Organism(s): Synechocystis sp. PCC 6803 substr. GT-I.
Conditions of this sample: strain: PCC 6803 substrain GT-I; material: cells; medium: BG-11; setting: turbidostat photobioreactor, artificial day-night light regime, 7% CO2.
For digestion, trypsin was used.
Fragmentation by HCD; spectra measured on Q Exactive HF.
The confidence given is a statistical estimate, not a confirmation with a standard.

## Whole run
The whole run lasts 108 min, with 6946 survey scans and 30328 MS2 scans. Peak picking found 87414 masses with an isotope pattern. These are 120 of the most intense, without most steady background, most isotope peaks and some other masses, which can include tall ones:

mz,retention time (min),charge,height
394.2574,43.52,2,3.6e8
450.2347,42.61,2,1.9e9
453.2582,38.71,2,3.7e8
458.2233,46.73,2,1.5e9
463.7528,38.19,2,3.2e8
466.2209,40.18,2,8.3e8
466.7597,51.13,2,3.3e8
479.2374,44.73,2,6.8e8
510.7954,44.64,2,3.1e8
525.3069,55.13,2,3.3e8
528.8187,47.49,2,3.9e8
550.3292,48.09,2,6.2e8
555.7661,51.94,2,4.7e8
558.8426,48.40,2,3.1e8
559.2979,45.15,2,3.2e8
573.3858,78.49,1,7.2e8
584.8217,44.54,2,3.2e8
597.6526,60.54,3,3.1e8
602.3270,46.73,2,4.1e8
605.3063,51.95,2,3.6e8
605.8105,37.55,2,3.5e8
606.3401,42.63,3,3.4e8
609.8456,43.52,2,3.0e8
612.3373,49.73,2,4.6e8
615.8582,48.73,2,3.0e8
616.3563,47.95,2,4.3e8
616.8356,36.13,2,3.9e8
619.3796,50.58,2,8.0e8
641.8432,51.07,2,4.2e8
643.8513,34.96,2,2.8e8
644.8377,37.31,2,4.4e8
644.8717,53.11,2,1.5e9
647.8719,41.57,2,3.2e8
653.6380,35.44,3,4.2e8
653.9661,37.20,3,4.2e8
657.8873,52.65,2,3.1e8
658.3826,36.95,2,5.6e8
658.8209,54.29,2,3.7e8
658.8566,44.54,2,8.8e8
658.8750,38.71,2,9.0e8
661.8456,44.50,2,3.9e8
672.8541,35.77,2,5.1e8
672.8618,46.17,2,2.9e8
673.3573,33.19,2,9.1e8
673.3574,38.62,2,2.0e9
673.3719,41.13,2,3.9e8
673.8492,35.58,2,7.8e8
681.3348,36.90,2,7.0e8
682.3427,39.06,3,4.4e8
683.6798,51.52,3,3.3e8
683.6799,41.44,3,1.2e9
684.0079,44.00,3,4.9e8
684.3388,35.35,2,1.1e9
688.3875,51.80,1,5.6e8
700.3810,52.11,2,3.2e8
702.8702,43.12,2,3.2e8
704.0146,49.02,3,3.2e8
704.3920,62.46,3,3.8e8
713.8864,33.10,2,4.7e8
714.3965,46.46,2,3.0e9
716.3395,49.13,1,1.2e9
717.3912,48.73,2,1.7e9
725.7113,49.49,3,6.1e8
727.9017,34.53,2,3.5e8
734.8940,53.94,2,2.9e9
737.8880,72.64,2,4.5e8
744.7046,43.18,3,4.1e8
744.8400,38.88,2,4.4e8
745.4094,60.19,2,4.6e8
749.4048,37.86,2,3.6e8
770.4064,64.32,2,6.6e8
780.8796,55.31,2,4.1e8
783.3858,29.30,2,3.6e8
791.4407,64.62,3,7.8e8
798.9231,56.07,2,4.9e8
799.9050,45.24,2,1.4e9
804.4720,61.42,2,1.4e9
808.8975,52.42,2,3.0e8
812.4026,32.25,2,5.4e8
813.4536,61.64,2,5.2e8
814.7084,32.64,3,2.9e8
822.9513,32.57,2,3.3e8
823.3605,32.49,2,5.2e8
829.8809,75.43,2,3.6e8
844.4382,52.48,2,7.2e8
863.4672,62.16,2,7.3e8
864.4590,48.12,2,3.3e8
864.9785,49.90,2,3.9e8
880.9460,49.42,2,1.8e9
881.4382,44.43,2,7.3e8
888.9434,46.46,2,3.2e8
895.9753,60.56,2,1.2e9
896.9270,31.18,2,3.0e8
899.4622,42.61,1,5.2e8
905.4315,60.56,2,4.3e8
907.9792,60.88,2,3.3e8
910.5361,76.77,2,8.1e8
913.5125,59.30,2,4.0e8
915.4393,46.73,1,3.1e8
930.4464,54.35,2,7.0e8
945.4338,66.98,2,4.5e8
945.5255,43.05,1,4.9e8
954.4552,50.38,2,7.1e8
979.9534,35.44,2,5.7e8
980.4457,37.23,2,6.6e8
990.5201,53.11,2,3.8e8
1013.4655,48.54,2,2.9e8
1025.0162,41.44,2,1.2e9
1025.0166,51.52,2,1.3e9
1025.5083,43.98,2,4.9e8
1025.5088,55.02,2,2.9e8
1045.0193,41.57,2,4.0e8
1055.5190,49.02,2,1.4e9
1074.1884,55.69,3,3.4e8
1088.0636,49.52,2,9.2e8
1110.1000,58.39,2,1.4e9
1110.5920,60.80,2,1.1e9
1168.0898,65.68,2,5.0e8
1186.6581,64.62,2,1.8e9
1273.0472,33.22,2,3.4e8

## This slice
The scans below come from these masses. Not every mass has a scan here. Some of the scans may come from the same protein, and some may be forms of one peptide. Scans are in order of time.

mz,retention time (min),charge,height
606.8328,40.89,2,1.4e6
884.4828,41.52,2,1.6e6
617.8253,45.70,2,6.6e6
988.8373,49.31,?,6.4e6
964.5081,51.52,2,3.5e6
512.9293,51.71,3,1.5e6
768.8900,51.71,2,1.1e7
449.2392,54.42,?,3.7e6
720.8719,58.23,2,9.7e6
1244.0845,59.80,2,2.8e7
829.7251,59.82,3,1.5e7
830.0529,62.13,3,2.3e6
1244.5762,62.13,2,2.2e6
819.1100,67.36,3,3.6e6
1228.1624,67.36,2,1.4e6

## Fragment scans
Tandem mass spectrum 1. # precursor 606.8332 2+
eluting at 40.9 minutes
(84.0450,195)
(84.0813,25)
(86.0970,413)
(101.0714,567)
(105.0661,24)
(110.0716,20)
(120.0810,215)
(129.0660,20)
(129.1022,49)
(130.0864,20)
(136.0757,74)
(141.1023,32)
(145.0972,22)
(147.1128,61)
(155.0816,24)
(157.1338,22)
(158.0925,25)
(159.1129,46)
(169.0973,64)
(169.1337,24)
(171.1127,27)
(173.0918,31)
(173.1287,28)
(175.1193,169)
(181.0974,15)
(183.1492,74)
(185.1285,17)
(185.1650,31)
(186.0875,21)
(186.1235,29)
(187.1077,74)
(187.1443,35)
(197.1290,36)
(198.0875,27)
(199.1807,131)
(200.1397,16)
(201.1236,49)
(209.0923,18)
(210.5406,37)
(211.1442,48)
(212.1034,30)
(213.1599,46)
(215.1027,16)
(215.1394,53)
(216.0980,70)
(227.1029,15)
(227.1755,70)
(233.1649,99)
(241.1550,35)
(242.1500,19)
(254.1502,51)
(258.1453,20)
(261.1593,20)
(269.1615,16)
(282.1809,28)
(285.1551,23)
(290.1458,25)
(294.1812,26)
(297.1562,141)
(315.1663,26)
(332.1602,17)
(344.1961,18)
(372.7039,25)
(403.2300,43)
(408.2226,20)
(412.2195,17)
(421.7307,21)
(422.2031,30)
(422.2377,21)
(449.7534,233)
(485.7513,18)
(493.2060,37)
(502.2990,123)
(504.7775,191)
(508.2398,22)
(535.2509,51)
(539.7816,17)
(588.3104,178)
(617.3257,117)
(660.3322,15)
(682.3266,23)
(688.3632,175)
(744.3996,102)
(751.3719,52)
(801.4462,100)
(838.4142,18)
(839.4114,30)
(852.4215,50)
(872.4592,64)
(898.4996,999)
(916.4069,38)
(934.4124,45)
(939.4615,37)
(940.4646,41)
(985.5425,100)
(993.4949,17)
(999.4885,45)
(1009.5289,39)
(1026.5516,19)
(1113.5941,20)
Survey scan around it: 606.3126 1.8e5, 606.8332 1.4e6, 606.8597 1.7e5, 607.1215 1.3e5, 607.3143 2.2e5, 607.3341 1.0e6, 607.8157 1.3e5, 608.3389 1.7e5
Best hit: VSQPLADVIDR
Match probability: 99%
Marked peaks: 898.4996 -> y8, 101.0714 -> imm(Q), 86.0970 -> imm(L/I), 449.7534 -> y8(2+), 84.0450 -> imm(Q-NH3), 504.7775 -> y9-H2O(2+), 688.3632 -> y6, 175.1193 -> y1, 297.1562 -> b3-H2O, 502.2990 -> y4, 617.3257 -> y5, 801.4462 -> y7, 187.1077 -> b2, 183.1492 -> internal PL-CO, 216.0980 -> internal SQ, 169.0973 -> b2-H2O, 211.1442 -> internal PL, 213.1599 -> internal VI, 159.1129 -> a2, 403.2300 -> y3, 1009.5289 -> y9-NH3, 185.1650 -> internal VI-CO, 282.1809 -> internal PLA, 198.0875 -> internal SQ-H2O, 315.1663 -> b3, 290.1458 -> y2, 158.0925 -> y1-NH3, 157.1338 -> internal LA-CO, 1113.5941 -> y10, 1026.5516 -> y9, 185.1285 -> internal LA, 412.2195 -> b4, 215.1027 -> internal DV

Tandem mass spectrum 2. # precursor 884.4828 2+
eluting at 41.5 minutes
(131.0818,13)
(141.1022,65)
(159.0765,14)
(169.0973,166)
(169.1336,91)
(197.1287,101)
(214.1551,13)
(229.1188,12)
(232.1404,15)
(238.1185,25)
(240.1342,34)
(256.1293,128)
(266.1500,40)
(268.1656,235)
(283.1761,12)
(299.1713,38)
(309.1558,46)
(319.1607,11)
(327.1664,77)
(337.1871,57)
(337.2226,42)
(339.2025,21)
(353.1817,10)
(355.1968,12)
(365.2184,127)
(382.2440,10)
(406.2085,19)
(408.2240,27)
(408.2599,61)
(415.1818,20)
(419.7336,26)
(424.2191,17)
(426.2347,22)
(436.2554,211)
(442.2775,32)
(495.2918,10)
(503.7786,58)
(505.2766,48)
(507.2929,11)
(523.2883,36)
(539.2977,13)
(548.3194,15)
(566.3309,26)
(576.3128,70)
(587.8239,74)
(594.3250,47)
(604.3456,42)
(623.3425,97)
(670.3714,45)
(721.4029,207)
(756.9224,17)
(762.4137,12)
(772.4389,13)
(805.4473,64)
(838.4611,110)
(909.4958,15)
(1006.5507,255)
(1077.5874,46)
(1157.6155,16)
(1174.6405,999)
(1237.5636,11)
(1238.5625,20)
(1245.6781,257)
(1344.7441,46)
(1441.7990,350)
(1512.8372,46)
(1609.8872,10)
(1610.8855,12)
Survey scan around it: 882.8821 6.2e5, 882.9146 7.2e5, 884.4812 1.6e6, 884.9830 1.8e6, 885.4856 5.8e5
Best hit: none found

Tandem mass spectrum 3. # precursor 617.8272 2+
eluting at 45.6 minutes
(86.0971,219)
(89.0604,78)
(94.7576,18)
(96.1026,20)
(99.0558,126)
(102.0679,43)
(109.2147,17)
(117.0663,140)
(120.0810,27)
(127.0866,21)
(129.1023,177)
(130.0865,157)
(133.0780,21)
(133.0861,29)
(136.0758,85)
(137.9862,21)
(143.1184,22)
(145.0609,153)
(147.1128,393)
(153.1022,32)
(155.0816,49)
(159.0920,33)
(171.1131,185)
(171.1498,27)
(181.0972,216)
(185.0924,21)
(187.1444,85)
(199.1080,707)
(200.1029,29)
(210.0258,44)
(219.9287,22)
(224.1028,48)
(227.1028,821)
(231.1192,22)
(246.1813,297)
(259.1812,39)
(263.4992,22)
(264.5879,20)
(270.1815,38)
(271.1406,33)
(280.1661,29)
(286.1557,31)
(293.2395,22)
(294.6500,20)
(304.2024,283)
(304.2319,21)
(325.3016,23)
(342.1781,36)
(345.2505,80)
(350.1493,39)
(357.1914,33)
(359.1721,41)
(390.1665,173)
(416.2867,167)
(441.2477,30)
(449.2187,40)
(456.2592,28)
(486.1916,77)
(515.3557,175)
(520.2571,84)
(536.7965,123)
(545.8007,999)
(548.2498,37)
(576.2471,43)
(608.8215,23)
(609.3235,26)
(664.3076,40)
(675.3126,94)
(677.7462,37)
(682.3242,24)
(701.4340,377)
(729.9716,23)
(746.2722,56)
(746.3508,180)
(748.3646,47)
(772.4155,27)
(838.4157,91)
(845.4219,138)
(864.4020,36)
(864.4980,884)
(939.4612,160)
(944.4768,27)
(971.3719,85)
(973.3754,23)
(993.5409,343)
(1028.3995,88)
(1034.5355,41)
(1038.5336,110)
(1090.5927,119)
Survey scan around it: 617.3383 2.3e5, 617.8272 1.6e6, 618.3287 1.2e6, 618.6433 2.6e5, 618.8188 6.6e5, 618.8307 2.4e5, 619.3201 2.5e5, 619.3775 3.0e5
Best hit: GSPEYWVAVVK
Match probability: 99%
Marked peaks: 545.8007 -> y9(2+), 864.4980 -> y7, 227.1028 -> internal PE, 199.1080 -> internal PE-CO, 147.1128 -> y1, 701.4340 -> y6, 993.5409 -> y8, 246.1813 -> y2, 171.1131 -> internal VA, 746.3508 -> internal PEYWVA, 129.1023 -> y1-H2O, 515.3557 -> y5, 390.1665 -> internal PEY, 416.2867 -> y4, 130.0865 -> y1-NH3, 145.0609 -> b2, 117.0663 -> a2, 536.7965 -> y9-H2O(2+), 1090.5927 -> y9, 675.3126 -> internal PEYWV, 136.0758 -> imm(Y), 520.2571 -> internal YWVA, 345.2505 -> y3, 224.1028 -> b3-H2O, 576.2471 -> internal PEYW, 449.2187 -> internal YWV, 350.1493 -> internal YW, 270.1815 -> internal VAV, 159.0920 -> imm(W), 357.1914 -> internal WVA, 286.1557 -> internal WV, 456.2592 -> internal WVAV, 609.3235 -> p-H2O(2+)+i, 608.8215 -> p-H2O(2+), 143.1184 -> internal VA-CO, 185.0924 -> internal SP

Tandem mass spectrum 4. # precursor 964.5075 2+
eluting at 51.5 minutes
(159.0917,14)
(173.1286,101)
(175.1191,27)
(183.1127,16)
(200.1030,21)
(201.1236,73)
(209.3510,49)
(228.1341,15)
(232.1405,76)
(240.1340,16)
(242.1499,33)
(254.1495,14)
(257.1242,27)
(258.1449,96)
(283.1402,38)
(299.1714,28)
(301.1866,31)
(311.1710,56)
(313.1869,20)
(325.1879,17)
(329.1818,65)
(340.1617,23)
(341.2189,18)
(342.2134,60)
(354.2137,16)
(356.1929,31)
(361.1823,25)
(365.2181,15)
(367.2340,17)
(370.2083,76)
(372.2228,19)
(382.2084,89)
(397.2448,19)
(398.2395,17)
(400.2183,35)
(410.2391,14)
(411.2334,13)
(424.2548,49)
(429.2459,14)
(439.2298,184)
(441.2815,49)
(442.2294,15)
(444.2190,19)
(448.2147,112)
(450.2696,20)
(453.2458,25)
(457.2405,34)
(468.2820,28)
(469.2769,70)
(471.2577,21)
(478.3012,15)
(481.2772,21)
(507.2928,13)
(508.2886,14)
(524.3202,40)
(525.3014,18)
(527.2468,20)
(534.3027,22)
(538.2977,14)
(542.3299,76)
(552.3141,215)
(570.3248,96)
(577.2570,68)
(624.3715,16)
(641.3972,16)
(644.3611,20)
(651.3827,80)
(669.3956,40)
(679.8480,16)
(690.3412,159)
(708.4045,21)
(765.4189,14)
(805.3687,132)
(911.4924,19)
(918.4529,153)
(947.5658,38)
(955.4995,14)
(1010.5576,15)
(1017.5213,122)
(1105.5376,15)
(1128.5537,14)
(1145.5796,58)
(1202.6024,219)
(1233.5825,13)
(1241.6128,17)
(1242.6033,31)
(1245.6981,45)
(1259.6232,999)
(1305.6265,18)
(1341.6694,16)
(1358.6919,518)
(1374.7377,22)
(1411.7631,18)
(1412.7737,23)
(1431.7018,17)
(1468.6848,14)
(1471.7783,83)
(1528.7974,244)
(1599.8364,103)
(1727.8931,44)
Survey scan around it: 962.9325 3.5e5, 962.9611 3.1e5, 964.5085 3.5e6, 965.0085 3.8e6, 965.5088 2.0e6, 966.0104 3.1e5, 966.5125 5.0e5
Best hit: TVGAAGLVGGQVLDLESEGR
Match probability: 99%
Marked peaks: 1259.6232 -> y12, 1358.6919 -> y13, 1528.7974 -> y15, 1202.6024 -> y11, 552.3141 -> b7-H2O, 439.2298 -> b6-H2O, 690.3412 -> y6, 918.4529 -> y8, 805.3687 -> y7, 1017.5213 -> y9, 448.2147 -> y4, 1599.8364 -> y16, 173.1286 -> a2, 258.1449 -> b3, 570.3248 -> b7, 382.2084 -> b5-H2O, 1471.7783 -> y14, 651.3827 -> b8-H2O, 542.3299 -> a7, 232.1405 -> y2, 201.1236 -> b2, 577.2570 -> y5, 329.1818 -> b4, 1145.5796 -> y10, 311.1710 -> b4-H2O, 1727.8931 -> y18, 669.3956 -> b8, 400.2183 -> b5, 457.2405 -> b6, 242.1499 -> internal AGL, 1242.6033 -> y12-NH3, 301.1866 -> a4, 299.1714 -> internal VGAA, 175.1191 -> y1, 257.1242 -> internal GAAG, 361.1823 -> y3, 708.4045 -> b9-H2O, 200.1030 -> internal GAA, 313.1869 -> internal AAGL, 911.4924 -> b11, 372.2228 -> a5, 341.2189 -> internal QVL, 1241.6128 -> y12-H2O, 398.2395 -> internal GQVL, 183.1127 -> b2-H2O, 240.1340 -> b3-H2O, 679.8480 -> y13(2+), 641.3972 -> a8, 1341.6694 -> y13-NH3, 228.1341 -> internal QV, 1010.5576 -> b12, 765.4189 -> b10-H2O, 1128.5537 -> y10-NH3, 429.2459 -> a6, 955.4995 -> p-H2O(2+)

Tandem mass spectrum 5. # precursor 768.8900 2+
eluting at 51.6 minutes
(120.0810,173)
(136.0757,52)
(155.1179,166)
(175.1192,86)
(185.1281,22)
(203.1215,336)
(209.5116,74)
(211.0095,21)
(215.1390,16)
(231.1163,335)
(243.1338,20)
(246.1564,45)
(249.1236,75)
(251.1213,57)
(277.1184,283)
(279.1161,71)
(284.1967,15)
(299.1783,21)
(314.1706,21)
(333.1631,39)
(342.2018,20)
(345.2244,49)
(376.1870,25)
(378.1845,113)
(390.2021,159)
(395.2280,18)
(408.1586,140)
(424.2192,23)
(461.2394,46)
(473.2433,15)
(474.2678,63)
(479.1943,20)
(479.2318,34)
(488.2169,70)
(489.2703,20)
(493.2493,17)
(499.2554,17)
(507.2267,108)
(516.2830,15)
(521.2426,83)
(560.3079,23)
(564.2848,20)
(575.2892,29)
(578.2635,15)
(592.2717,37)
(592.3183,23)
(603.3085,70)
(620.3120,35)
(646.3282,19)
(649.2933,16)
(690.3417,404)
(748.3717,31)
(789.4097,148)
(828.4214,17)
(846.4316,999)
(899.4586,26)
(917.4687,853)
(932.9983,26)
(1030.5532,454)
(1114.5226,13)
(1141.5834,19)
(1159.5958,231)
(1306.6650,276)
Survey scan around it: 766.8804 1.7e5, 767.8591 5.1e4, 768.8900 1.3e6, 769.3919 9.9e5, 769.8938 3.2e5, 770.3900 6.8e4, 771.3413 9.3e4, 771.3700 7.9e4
Best hit: VMFELAGVSEEVAR
Match probability: 99%
Marked peaks: 846.4316 -> y8, 917.4687 -> y9, 1030.5532 -> y10, 690.3417 -> y6, 203.1215 -> a2, 231.1163 -> b2, 277.1184 -> internal FE, 1306.6650 -> y12, 1159.5958 -> y11, 120.0810 -> imm(F), 390.2021 -> internal FEL, 789.4097 -> y7, 408.1586 -> internal MFE, 378.1845 -> b3, 507.2267 -> b4, 175.1192 -> y1, 521.2426 -> internal MFEL, 249.1236 -> internal FE-CO, 279.1161 -> internal MF, 603.3085 -> y5, 474.2678 -> y4, 251.1213 -> internal MF-CO, 345.2244 -> y3, 461.2394 -> internal FELA, 246.1564 -> y2, 620.3120 -> b5, 479.2318 -> a4, 748.3717 -> b7, 899.4586 -> y9-H2O, 592.3183 -> a5, 185.1281 -> internal LA, 314.1706 -> internal ELA, 243.1338 -> internal EL, 1141.5834 -> y11-H2O, 828.4214 -> y8-H2O, 215.1390 -> internal EL-CO

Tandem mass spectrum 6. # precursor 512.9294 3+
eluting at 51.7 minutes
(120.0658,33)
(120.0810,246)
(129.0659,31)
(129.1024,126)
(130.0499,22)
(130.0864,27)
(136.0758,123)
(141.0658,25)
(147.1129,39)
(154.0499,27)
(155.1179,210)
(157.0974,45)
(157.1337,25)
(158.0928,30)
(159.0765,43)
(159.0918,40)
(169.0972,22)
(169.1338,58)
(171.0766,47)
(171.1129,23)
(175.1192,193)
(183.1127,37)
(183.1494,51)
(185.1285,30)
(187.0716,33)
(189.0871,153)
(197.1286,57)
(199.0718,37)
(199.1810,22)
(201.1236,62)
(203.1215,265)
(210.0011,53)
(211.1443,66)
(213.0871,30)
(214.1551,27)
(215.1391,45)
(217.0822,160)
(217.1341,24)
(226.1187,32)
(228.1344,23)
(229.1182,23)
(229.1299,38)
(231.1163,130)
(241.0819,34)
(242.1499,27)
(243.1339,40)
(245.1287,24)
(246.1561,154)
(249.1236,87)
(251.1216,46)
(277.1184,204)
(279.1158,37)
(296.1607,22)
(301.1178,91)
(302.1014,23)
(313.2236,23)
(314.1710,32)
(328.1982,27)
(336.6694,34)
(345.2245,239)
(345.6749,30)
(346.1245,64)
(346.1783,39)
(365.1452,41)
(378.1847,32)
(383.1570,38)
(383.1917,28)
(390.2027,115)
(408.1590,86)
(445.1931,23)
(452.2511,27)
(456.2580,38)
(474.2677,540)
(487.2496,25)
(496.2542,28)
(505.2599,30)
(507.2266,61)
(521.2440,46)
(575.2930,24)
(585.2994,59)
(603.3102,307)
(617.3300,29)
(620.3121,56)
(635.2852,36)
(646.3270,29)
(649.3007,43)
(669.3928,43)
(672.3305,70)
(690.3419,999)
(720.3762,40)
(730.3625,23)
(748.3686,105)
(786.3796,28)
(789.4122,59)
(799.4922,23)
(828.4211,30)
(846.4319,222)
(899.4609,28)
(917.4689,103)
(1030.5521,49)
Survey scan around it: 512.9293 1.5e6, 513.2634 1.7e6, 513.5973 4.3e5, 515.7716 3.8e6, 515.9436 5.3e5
Same neutral mass as scan 5, in a different charge state and at about the same time. Shared peaks include scan 5's y3, y4, y5, y6, y7, y8, y9 and y10.
Best hit: VMFELAGVSEEVAR
Match probability: 99%
Marked peaks: 690.3419 -> y6, 474.2677 -> y4, 603.3102 -> y5, 203.1215 -> a2, 120.0810 -> imm(F), 345.2245 -> y3, 846.4319 -> y8, 277.1184 -> internal FE, 175.1192 -> y1, 217.0822 -> internal SE, 246.1561 -> y2, 189.0871 -> internal SE-CO, 231.1163 -> b2, 129.1024 -> internal GV-CO, 390.2027 -> internal FEL, 748.3686 -> b7, 917.4689 -> y9, 249.1236 -> internal FE-CO, 408.1590 -> internal MFE, 672.3305 -> y6-H2O, 346.1245 -> internal SEE, 201.1236 -> internal EV-CO, 507.2266 -> b4, 585.2994 -> y5-H2O, 789.4122 -> y7, 620.3121 -> b5, 1030.5521 -> y10, 521.2440 -> internal MFEL, 251.1216 -> internal MF-CO, 157.0974 -> internal GV, 215.1391 -> internal EL-CO, 720.3762 -> a7, 243.1339 -> internal EL, 229.1299 -> y2-NH3, 456.2580 -> y4-H2O, 199.0718 -> internal SE-H2O, 279.1158 -> internal MF, 336.6694 -> y6-H2O(2+), 378.1847 -> b3, 314.1710 -> internal ELA, 129.0659 -> internal AG, 185.1285 -> internal LA, 158.0928 -> y1-NH3, 828.4211 -> y8-H2O, 345.6749 -> y6(2+), 899.4609 -> y9-H2O, 242.1499 -> internal LAG, 328.1982 -> y3-NH3, 157.1337 -> internal LA-CO, 445.1931 -> internal VSEE, 229.1182 -> internal EV, 228.1344 -> internal AGV, 171.1129 -> internal VA, 730.3625 -> b7-H2O, 296.1607 -> internal ELA-H2O

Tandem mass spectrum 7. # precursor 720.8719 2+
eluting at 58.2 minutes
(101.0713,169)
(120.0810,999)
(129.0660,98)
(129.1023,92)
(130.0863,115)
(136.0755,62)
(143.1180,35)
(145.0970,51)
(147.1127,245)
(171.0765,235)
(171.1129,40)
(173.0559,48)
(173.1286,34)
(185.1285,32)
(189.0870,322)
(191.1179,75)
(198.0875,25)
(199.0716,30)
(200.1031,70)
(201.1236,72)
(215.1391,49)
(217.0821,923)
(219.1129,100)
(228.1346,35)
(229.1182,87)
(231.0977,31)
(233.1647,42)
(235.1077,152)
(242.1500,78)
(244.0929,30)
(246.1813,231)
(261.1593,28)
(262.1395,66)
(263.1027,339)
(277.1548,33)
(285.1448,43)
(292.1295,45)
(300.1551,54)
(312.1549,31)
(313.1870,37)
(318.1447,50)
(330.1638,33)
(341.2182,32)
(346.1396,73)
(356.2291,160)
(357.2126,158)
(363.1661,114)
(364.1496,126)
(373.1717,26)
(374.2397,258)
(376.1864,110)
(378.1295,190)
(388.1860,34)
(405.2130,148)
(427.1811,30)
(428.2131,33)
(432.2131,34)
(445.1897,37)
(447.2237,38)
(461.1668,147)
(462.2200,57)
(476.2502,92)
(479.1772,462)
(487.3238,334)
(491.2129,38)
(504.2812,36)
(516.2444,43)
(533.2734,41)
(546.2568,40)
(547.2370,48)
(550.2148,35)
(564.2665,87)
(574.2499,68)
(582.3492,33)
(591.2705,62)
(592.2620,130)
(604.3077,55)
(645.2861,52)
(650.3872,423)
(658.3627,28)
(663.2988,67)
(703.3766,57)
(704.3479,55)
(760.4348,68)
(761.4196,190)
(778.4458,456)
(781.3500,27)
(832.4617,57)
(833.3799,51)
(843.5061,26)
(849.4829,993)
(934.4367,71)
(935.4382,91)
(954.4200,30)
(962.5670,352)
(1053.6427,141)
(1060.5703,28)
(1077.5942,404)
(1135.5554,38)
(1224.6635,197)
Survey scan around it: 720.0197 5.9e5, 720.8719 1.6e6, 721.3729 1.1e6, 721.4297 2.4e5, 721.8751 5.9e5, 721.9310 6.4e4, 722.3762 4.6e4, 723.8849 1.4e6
Best hit: TDFDLAQYLQVK
Match probability: 99%
Marked peaks: 120.0810 -> imm(F), 849.4829 -> y7, 217.0821 -> b2, 479.1772 -> b4, 778.4458 -> y6, 650.3872 -> y5, 1077.5942 -> y9, 962.5670 -> y8, 263.1027 -> internal DF, 487.3238 -> y4, 189.0870 -> a2, 374.2397 -> y3, 147.1127 -> y1, 246.1813 -> y2, 1224.6635 -> y10, 378.1295 -> internal DFD, 761.4196 -> y6-NH3, 101.0713 -> imm(Q), 356.2291 -> y3-H2O, 357.2126 -> y3-NH3, 235.1077 -> internal DF-CO, 405.2130 -> internal QYL, 461.1668 -> b4-H2O, 592.2620 -> b5, 364.1496 -> b3, 130.0863 -> y1-NH3, 363.1661 -> internal AQY, 376.1864 -> internal FDL, 129.1023 -> y1-H2O, 476.2502 -> internal LAQY, 564.2665 -> a5, 229.1182 -> internal DL, 242.1500 -> internal LQ, 346.1396 -> b3-H2O, 201.1236 -> internal DL-CO, 200.1031 -> internal AQ, 574.2499 -> b5-H2O, 663.2988 -> b6, 136.0755 -> imm(Y), 832.4617 -> y7-NH3, 300.1551 -> internal DLA, 645.2861 -> b6-H2O, 292.1295 -> internal QY, 533.2734 -> internal QYLQ, 447.2237 -> internal FDLA, 491.2129 -> internal DFDL, 313.1870 -> internal LAQ, 504.2812 -> internal YLQV, 228.1346 -> internal QV, 277.1548 -> internal YL, 428.2131 -> internal DLAQ, 341.2182 -> internal LQV, 185.1285 -> internal LA, 199.0716 -> b2-H2O, 954.4200 -> b8, 1060.5703 -> y9-NH3

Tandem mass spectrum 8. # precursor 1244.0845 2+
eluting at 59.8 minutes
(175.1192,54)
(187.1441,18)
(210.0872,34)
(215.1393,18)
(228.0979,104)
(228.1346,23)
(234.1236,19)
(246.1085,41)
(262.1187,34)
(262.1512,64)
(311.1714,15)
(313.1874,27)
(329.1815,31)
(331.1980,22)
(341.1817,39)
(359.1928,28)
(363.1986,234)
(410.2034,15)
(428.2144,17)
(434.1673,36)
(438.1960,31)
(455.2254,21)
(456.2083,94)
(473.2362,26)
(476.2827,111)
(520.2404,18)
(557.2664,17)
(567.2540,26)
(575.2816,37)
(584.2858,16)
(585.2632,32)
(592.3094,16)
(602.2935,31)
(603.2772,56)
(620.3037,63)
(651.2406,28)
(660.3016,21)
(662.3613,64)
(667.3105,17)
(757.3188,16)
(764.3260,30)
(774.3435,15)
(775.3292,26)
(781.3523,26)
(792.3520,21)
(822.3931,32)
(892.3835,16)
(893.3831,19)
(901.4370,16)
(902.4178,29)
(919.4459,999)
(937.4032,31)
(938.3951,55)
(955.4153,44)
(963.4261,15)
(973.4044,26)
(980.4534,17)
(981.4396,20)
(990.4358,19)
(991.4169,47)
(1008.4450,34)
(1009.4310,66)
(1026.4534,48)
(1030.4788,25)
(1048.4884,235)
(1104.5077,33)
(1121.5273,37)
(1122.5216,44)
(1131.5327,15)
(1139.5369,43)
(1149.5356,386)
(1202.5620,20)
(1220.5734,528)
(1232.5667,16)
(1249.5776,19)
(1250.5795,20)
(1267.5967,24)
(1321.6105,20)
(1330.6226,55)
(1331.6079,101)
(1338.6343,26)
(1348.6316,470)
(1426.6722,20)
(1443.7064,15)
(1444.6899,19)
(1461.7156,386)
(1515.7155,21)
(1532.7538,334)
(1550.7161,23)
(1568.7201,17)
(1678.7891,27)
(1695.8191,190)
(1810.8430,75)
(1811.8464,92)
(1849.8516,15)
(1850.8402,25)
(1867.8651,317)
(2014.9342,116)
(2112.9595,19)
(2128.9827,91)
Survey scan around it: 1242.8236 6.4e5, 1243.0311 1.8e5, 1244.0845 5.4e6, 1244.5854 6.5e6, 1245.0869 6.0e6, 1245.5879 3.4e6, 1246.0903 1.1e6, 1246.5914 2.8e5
Best hit: GSTLNFGDYALQATEPC(cam)WITSR
Match probability: 99%
Marked peaks: 919.4459 -> y7, 1220.5734 -> y10, 1348.6316 -> y11, 1149.5356 -> y9, 1461.7156 -> y12, 1532.7538 -> y13, 1867.8651 -> y16, 1048.4884 -> y8, 363.1986 -> y3, 1695.8191 -> y14, 2014.9342 -> y17, 476.2827 -> y4, 228.0979 -> b3-H2O, 1331.6079 -> y11-NH3, 456.2083 -> b5-NH3, 1811.8464 -> y15+i, 2128.9827 -> y18, 1810.8430 -> y15, 1009.4310 -> b10-NH3, 662.3613 -> y5, 262.1512 -> y2, 620.3037 -> b6, 603.2772 -> b6-NH3, 938.3951 -> b9-NH3, 1330.6226 -> y11-H2O, 175.1192 -> y1, 1026.4534 -> b10, 955.4153 -> b9, 1139.5369 -> b11, 246.1085 -> b3, 341.1817 -> b4-H2O, 1121.5273 -> y19(2+), 434.1673 -> internal NFGD, 1008.4450 -> b10-H2O, 262.1187 -> internal NF, 822.3931 -> y6, 602.2935 -> b6-H2O, 329.1815 -> internal TLN, 937.4032 -> b9-H2O, 902.4178 -> y7-NH3, 359.1928 -> b4, 313.1874 -> internal ALQ, 1678.7891 -> y14-NH3, 1338.6343 -> b13, 775.3292 -> b8-NH3, 473.2362 -> b5, 1030.4788 -> y8-H2O, 1850.8402 -> y16-NH3, 1267.5967 -> b12, 1550.7161 -> b15-H2O, 228.1346 -> internal LN, 331.1980 -> a4, 455.2254 -> b5-H2O, 792.3520 -> b8, 660.3016 -> b7-NH3, 1515.7155 -> y13-NH3, 1321.6105 -> b13-NH3, 1202.5620 -> y10-H2O, 1250.5795 -> b12-NH3, 1249.5776 -> b12-H2O, 234.1236 -> internal NF-CO, 1444.6899 -> y12-NH3, 215.1393 -> internal TL, 187.1441 -> internal TL-CO, 1568.7201 -> b15, 901.4370 -> y7-H2O, 592.3094 -> a6, 774.3435 -> b8-H2O, 1443.7064 -> y12-H2O, 1849.8516 -> y16-H2O, 1131.5327 -> y9-H2O, 311.1714 -> internal TLN-H2O

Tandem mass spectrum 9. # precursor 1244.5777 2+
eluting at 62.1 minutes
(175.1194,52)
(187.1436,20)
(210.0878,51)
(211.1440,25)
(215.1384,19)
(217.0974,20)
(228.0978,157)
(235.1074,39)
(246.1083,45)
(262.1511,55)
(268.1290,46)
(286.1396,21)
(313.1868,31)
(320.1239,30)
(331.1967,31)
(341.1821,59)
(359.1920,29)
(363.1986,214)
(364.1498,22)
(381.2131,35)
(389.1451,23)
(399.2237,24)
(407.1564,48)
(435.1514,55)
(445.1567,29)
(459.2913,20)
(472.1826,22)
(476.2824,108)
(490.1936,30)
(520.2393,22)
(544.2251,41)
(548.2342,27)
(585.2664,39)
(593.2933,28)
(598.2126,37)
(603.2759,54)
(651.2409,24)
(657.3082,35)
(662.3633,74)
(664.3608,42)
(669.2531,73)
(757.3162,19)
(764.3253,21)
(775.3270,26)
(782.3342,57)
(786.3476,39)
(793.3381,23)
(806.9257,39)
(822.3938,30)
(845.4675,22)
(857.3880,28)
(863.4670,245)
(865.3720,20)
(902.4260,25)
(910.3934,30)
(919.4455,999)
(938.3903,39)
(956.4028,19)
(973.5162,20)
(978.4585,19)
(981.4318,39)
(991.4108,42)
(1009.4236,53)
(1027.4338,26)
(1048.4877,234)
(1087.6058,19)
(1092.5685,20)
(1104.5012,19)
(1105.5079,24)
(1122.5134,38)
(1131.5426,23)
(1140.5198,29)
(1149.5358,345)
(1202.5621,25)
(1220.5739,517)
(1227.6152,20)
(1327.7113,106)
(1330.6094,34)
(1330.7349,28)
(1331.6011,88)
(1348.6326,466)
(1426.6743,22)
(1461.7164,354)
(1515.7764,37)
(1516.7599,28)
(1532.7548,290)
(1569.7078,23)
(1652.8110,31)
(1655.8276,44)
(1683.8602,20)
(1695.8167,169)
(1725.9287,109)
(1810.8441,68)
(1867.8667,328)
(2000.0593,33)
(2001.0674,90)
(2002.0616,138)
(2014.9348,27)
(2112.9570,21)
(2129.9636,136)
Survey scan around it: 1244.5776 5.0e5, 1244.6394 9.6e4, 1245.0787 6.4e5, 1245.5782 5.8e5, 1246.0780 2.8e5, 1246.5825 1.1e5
Compared with scan 8, the neutral mass is about 0.99 Da heavier. Shared peaks include that scan's y10, y11, y12, y13, y14, y15, y16 and y17. Shifted by that mass: that scan's b8 to 793.3381, b9 to 956.4028, b10 to 1027.4338, b11 to 1140.5198, b15 to 1569.7078.
Best hit: GSTLN(deam)FGDYALQATEPC(cam)WITSR
Match probability: 99%
Marked peaks: 919.4455 -> y7, 1220.5739 -> y10, 1348.6326 -> y11, 1461.7164 -> y12, 1149.5358 -> y9, 1867.8667 -> y16, 1532.7548 -> y13, 1048.4877 -> y8, 363.1986 -> y3, 1695.8167 -> y14, 228.0978 -> b3-H2O, 2129.9636 -> y18, 476.2824 -> y4, 1331.6011 -> y11-NH3, 662.3633 -> y5, 1810.8441 -> y15, 341.1821 -> b4-H2O, 262.1511 -> y2, 435.1514 -> internal N(deam)FGD, 603.2759 -> b6-H2O, 1009.4236 -> b10-H2O, 175.1194 -> y1, 407.1564 -> internal GDYA, 246.1083 -> b3, 938.3903 -> b9-H2O, 235.1074 -> internal YA, 1122.5134 -> b11-H2O, 331.1967 -> a4, 313.1868 -> internal ALQ, 822.3938 -> y6, 320.1239 -> internal N(deam)FG, 1140.5198 -> b11, 359.1920 -> b4, 2014.9348 -> y17, 775.3270 -> b8-H2O, 1027.4338 -> b10, 1202.5621 -> y10-H2O, 902.4260 -> y7-NH3, 793.3381 -> b8, 1569.7078 -> b15, 187.1436 -> internal TL-CO, 215.1384 -> internal TL, 956.4028 -> b9

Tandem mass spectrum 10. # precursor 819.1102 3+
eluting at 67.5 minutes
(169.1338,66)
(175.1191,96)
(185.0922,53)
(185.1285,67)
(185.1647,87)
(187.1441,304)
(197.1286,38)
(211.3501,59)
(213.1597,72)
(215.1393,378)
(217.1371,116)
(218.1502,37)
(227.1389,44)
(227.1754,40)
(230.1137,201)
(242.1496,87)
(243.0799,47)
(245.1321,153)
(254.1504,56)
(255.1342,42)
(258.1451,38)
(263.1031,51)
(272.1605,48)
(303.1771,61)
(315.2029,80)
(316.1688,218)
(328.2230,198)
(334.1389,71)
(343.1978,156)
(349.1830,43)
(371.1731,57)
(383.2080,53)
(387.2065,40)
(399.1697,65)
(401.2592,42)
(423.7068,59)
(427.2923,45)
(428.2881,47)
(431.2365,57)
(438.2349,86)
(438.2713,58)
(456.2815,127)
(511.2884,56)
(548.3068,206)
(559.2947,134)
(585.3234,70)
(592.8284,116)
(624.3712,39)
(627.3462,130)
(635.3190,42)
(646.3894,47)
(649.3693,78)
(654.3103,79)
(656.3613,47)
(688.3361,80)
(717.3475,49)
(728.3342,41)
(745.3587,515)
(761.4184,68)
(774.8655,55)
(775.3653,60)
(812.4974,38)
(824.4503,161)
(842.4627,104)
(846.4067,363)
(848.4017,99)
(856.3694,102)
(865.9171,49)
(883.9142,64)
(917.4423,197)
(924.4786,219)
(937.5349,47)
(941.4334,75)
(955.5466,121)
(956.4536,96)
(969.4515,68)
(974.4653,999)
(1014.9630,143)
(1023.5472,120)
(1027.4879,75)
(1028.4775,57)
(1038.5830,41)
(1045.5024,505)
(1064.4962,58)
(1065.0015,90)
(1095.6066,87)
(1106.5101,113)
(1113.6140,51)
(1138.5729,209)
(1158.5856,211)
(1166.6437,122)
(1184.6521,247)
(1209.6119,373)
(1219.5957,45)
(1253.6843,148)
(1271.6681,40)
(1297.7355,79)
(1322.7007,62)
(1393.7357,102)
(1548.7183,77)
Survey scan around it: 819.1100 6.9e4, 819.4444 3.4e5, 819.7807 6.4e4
Best hit: TGALLEASVLTGAILAGATGEQQQR
Match probability: 99%
Marked peaks: 974.4653 -> y9, 745.3587 -> y6, 1045.5024 -> y10, 215.1393 -> internal LT, 846.4067 -> y7, 187.1441 -> internal LT-CO, 1184.6521 -> b13, 1158.5856 -> y11, 230.1137 -> b3, 917.4423 -> y8, 824.4503 -> b9-H2O, 343.1978 -> b4, 559.2947 -> y4, 456.2815 -> b5, 1166.6437 -> b13-H2O, 955.5466 -> b10, 842.4627 -> b9, 956.4536 -> y9-H2O, 175.1191 -> y1, 185.1647 -> internal VL-CO, 1095.6066 -> b12-H2O, 242.1496 -> internal GAL, 315.2029 -> a4, 688.3361 -> y5, 1297.7355 -> b14, 1027.4879 -> y10-H2O, 213.1597 -> internal VL, 585.3234 -> b6, 185.1285 -> internal AL, 303.1771 -> y2, 423.7068 -> y7(2+), 438.2713 -> b5-H2O, 1028.4775 -> y10-NH3, 431.2365 -> y3, 254.1504 -> internal LTG-H2O, 1113.6140 -> b12, 272.1605 -> internal LTG, 937.5349 -> b10-H2O, 656.3613 -> b7, 428.2881 -> a5, 1038.5830 -> b11-H2O, 728.3342 -> y6-NH3, 1271.6681 -> y12, 227.1754 -> internal LL, 197.1286 -> internal LT-H2O, 258.1451 -> internal ASV

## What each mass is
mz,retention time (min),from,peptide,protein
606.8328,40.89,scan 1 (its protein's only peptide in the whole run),VSQPLADVIDR,spkF (rests on one peptide)
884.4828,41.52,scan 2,unknown,-
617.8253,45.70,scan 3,GSPEYWVAVVK,rplP
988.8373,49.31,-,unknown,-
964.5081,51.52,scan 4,TVGAAGLVGGQVLDLESEGR,crtE
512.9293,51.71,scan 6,VMFELAGVSEEVAR,rplP
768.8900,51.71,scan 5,VMFELAGVSEEVAR,rplP
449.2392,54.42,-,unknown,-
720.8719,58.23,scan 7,TDFDLAQYLQVK,crtE
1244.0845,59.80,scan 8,GSTLNFGDYALQATEPC(cam)WITSR,rplP
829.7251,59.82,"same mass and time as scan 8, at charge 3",GSTLNFGDYALQATEPC(cam)WITSR,rplP
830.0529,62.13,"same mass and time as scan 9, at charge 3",GSTLN(deam)FGDYALQATEPC(cam)WITSR,rplP
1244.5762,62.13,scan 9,GSTLN(deam)FGDYALQATEPC(cam)WITSR,rplP
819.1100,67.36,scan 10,TGALLEASVLTGAILAGATGEQQQR,crtE
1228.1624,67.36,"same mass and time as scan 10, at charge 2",TGALLEASVLTGAILAGATGEQQQR,crtE

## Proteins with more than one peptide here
- Scans 3, 5, 6, 8 and 9: 3 peptides of Large ribosomal subunit protein uL16 (rplP, P73313). These scans cover residues 24-45, 88-98 and 102-115 of its 139 residues.
- Scans 4, 7 and 10: 3 peptides of dimethylallyltranstransferase (crtE, P72683). These scans cover residues 8-19, 154-173 and 189-213 of its 302 residues.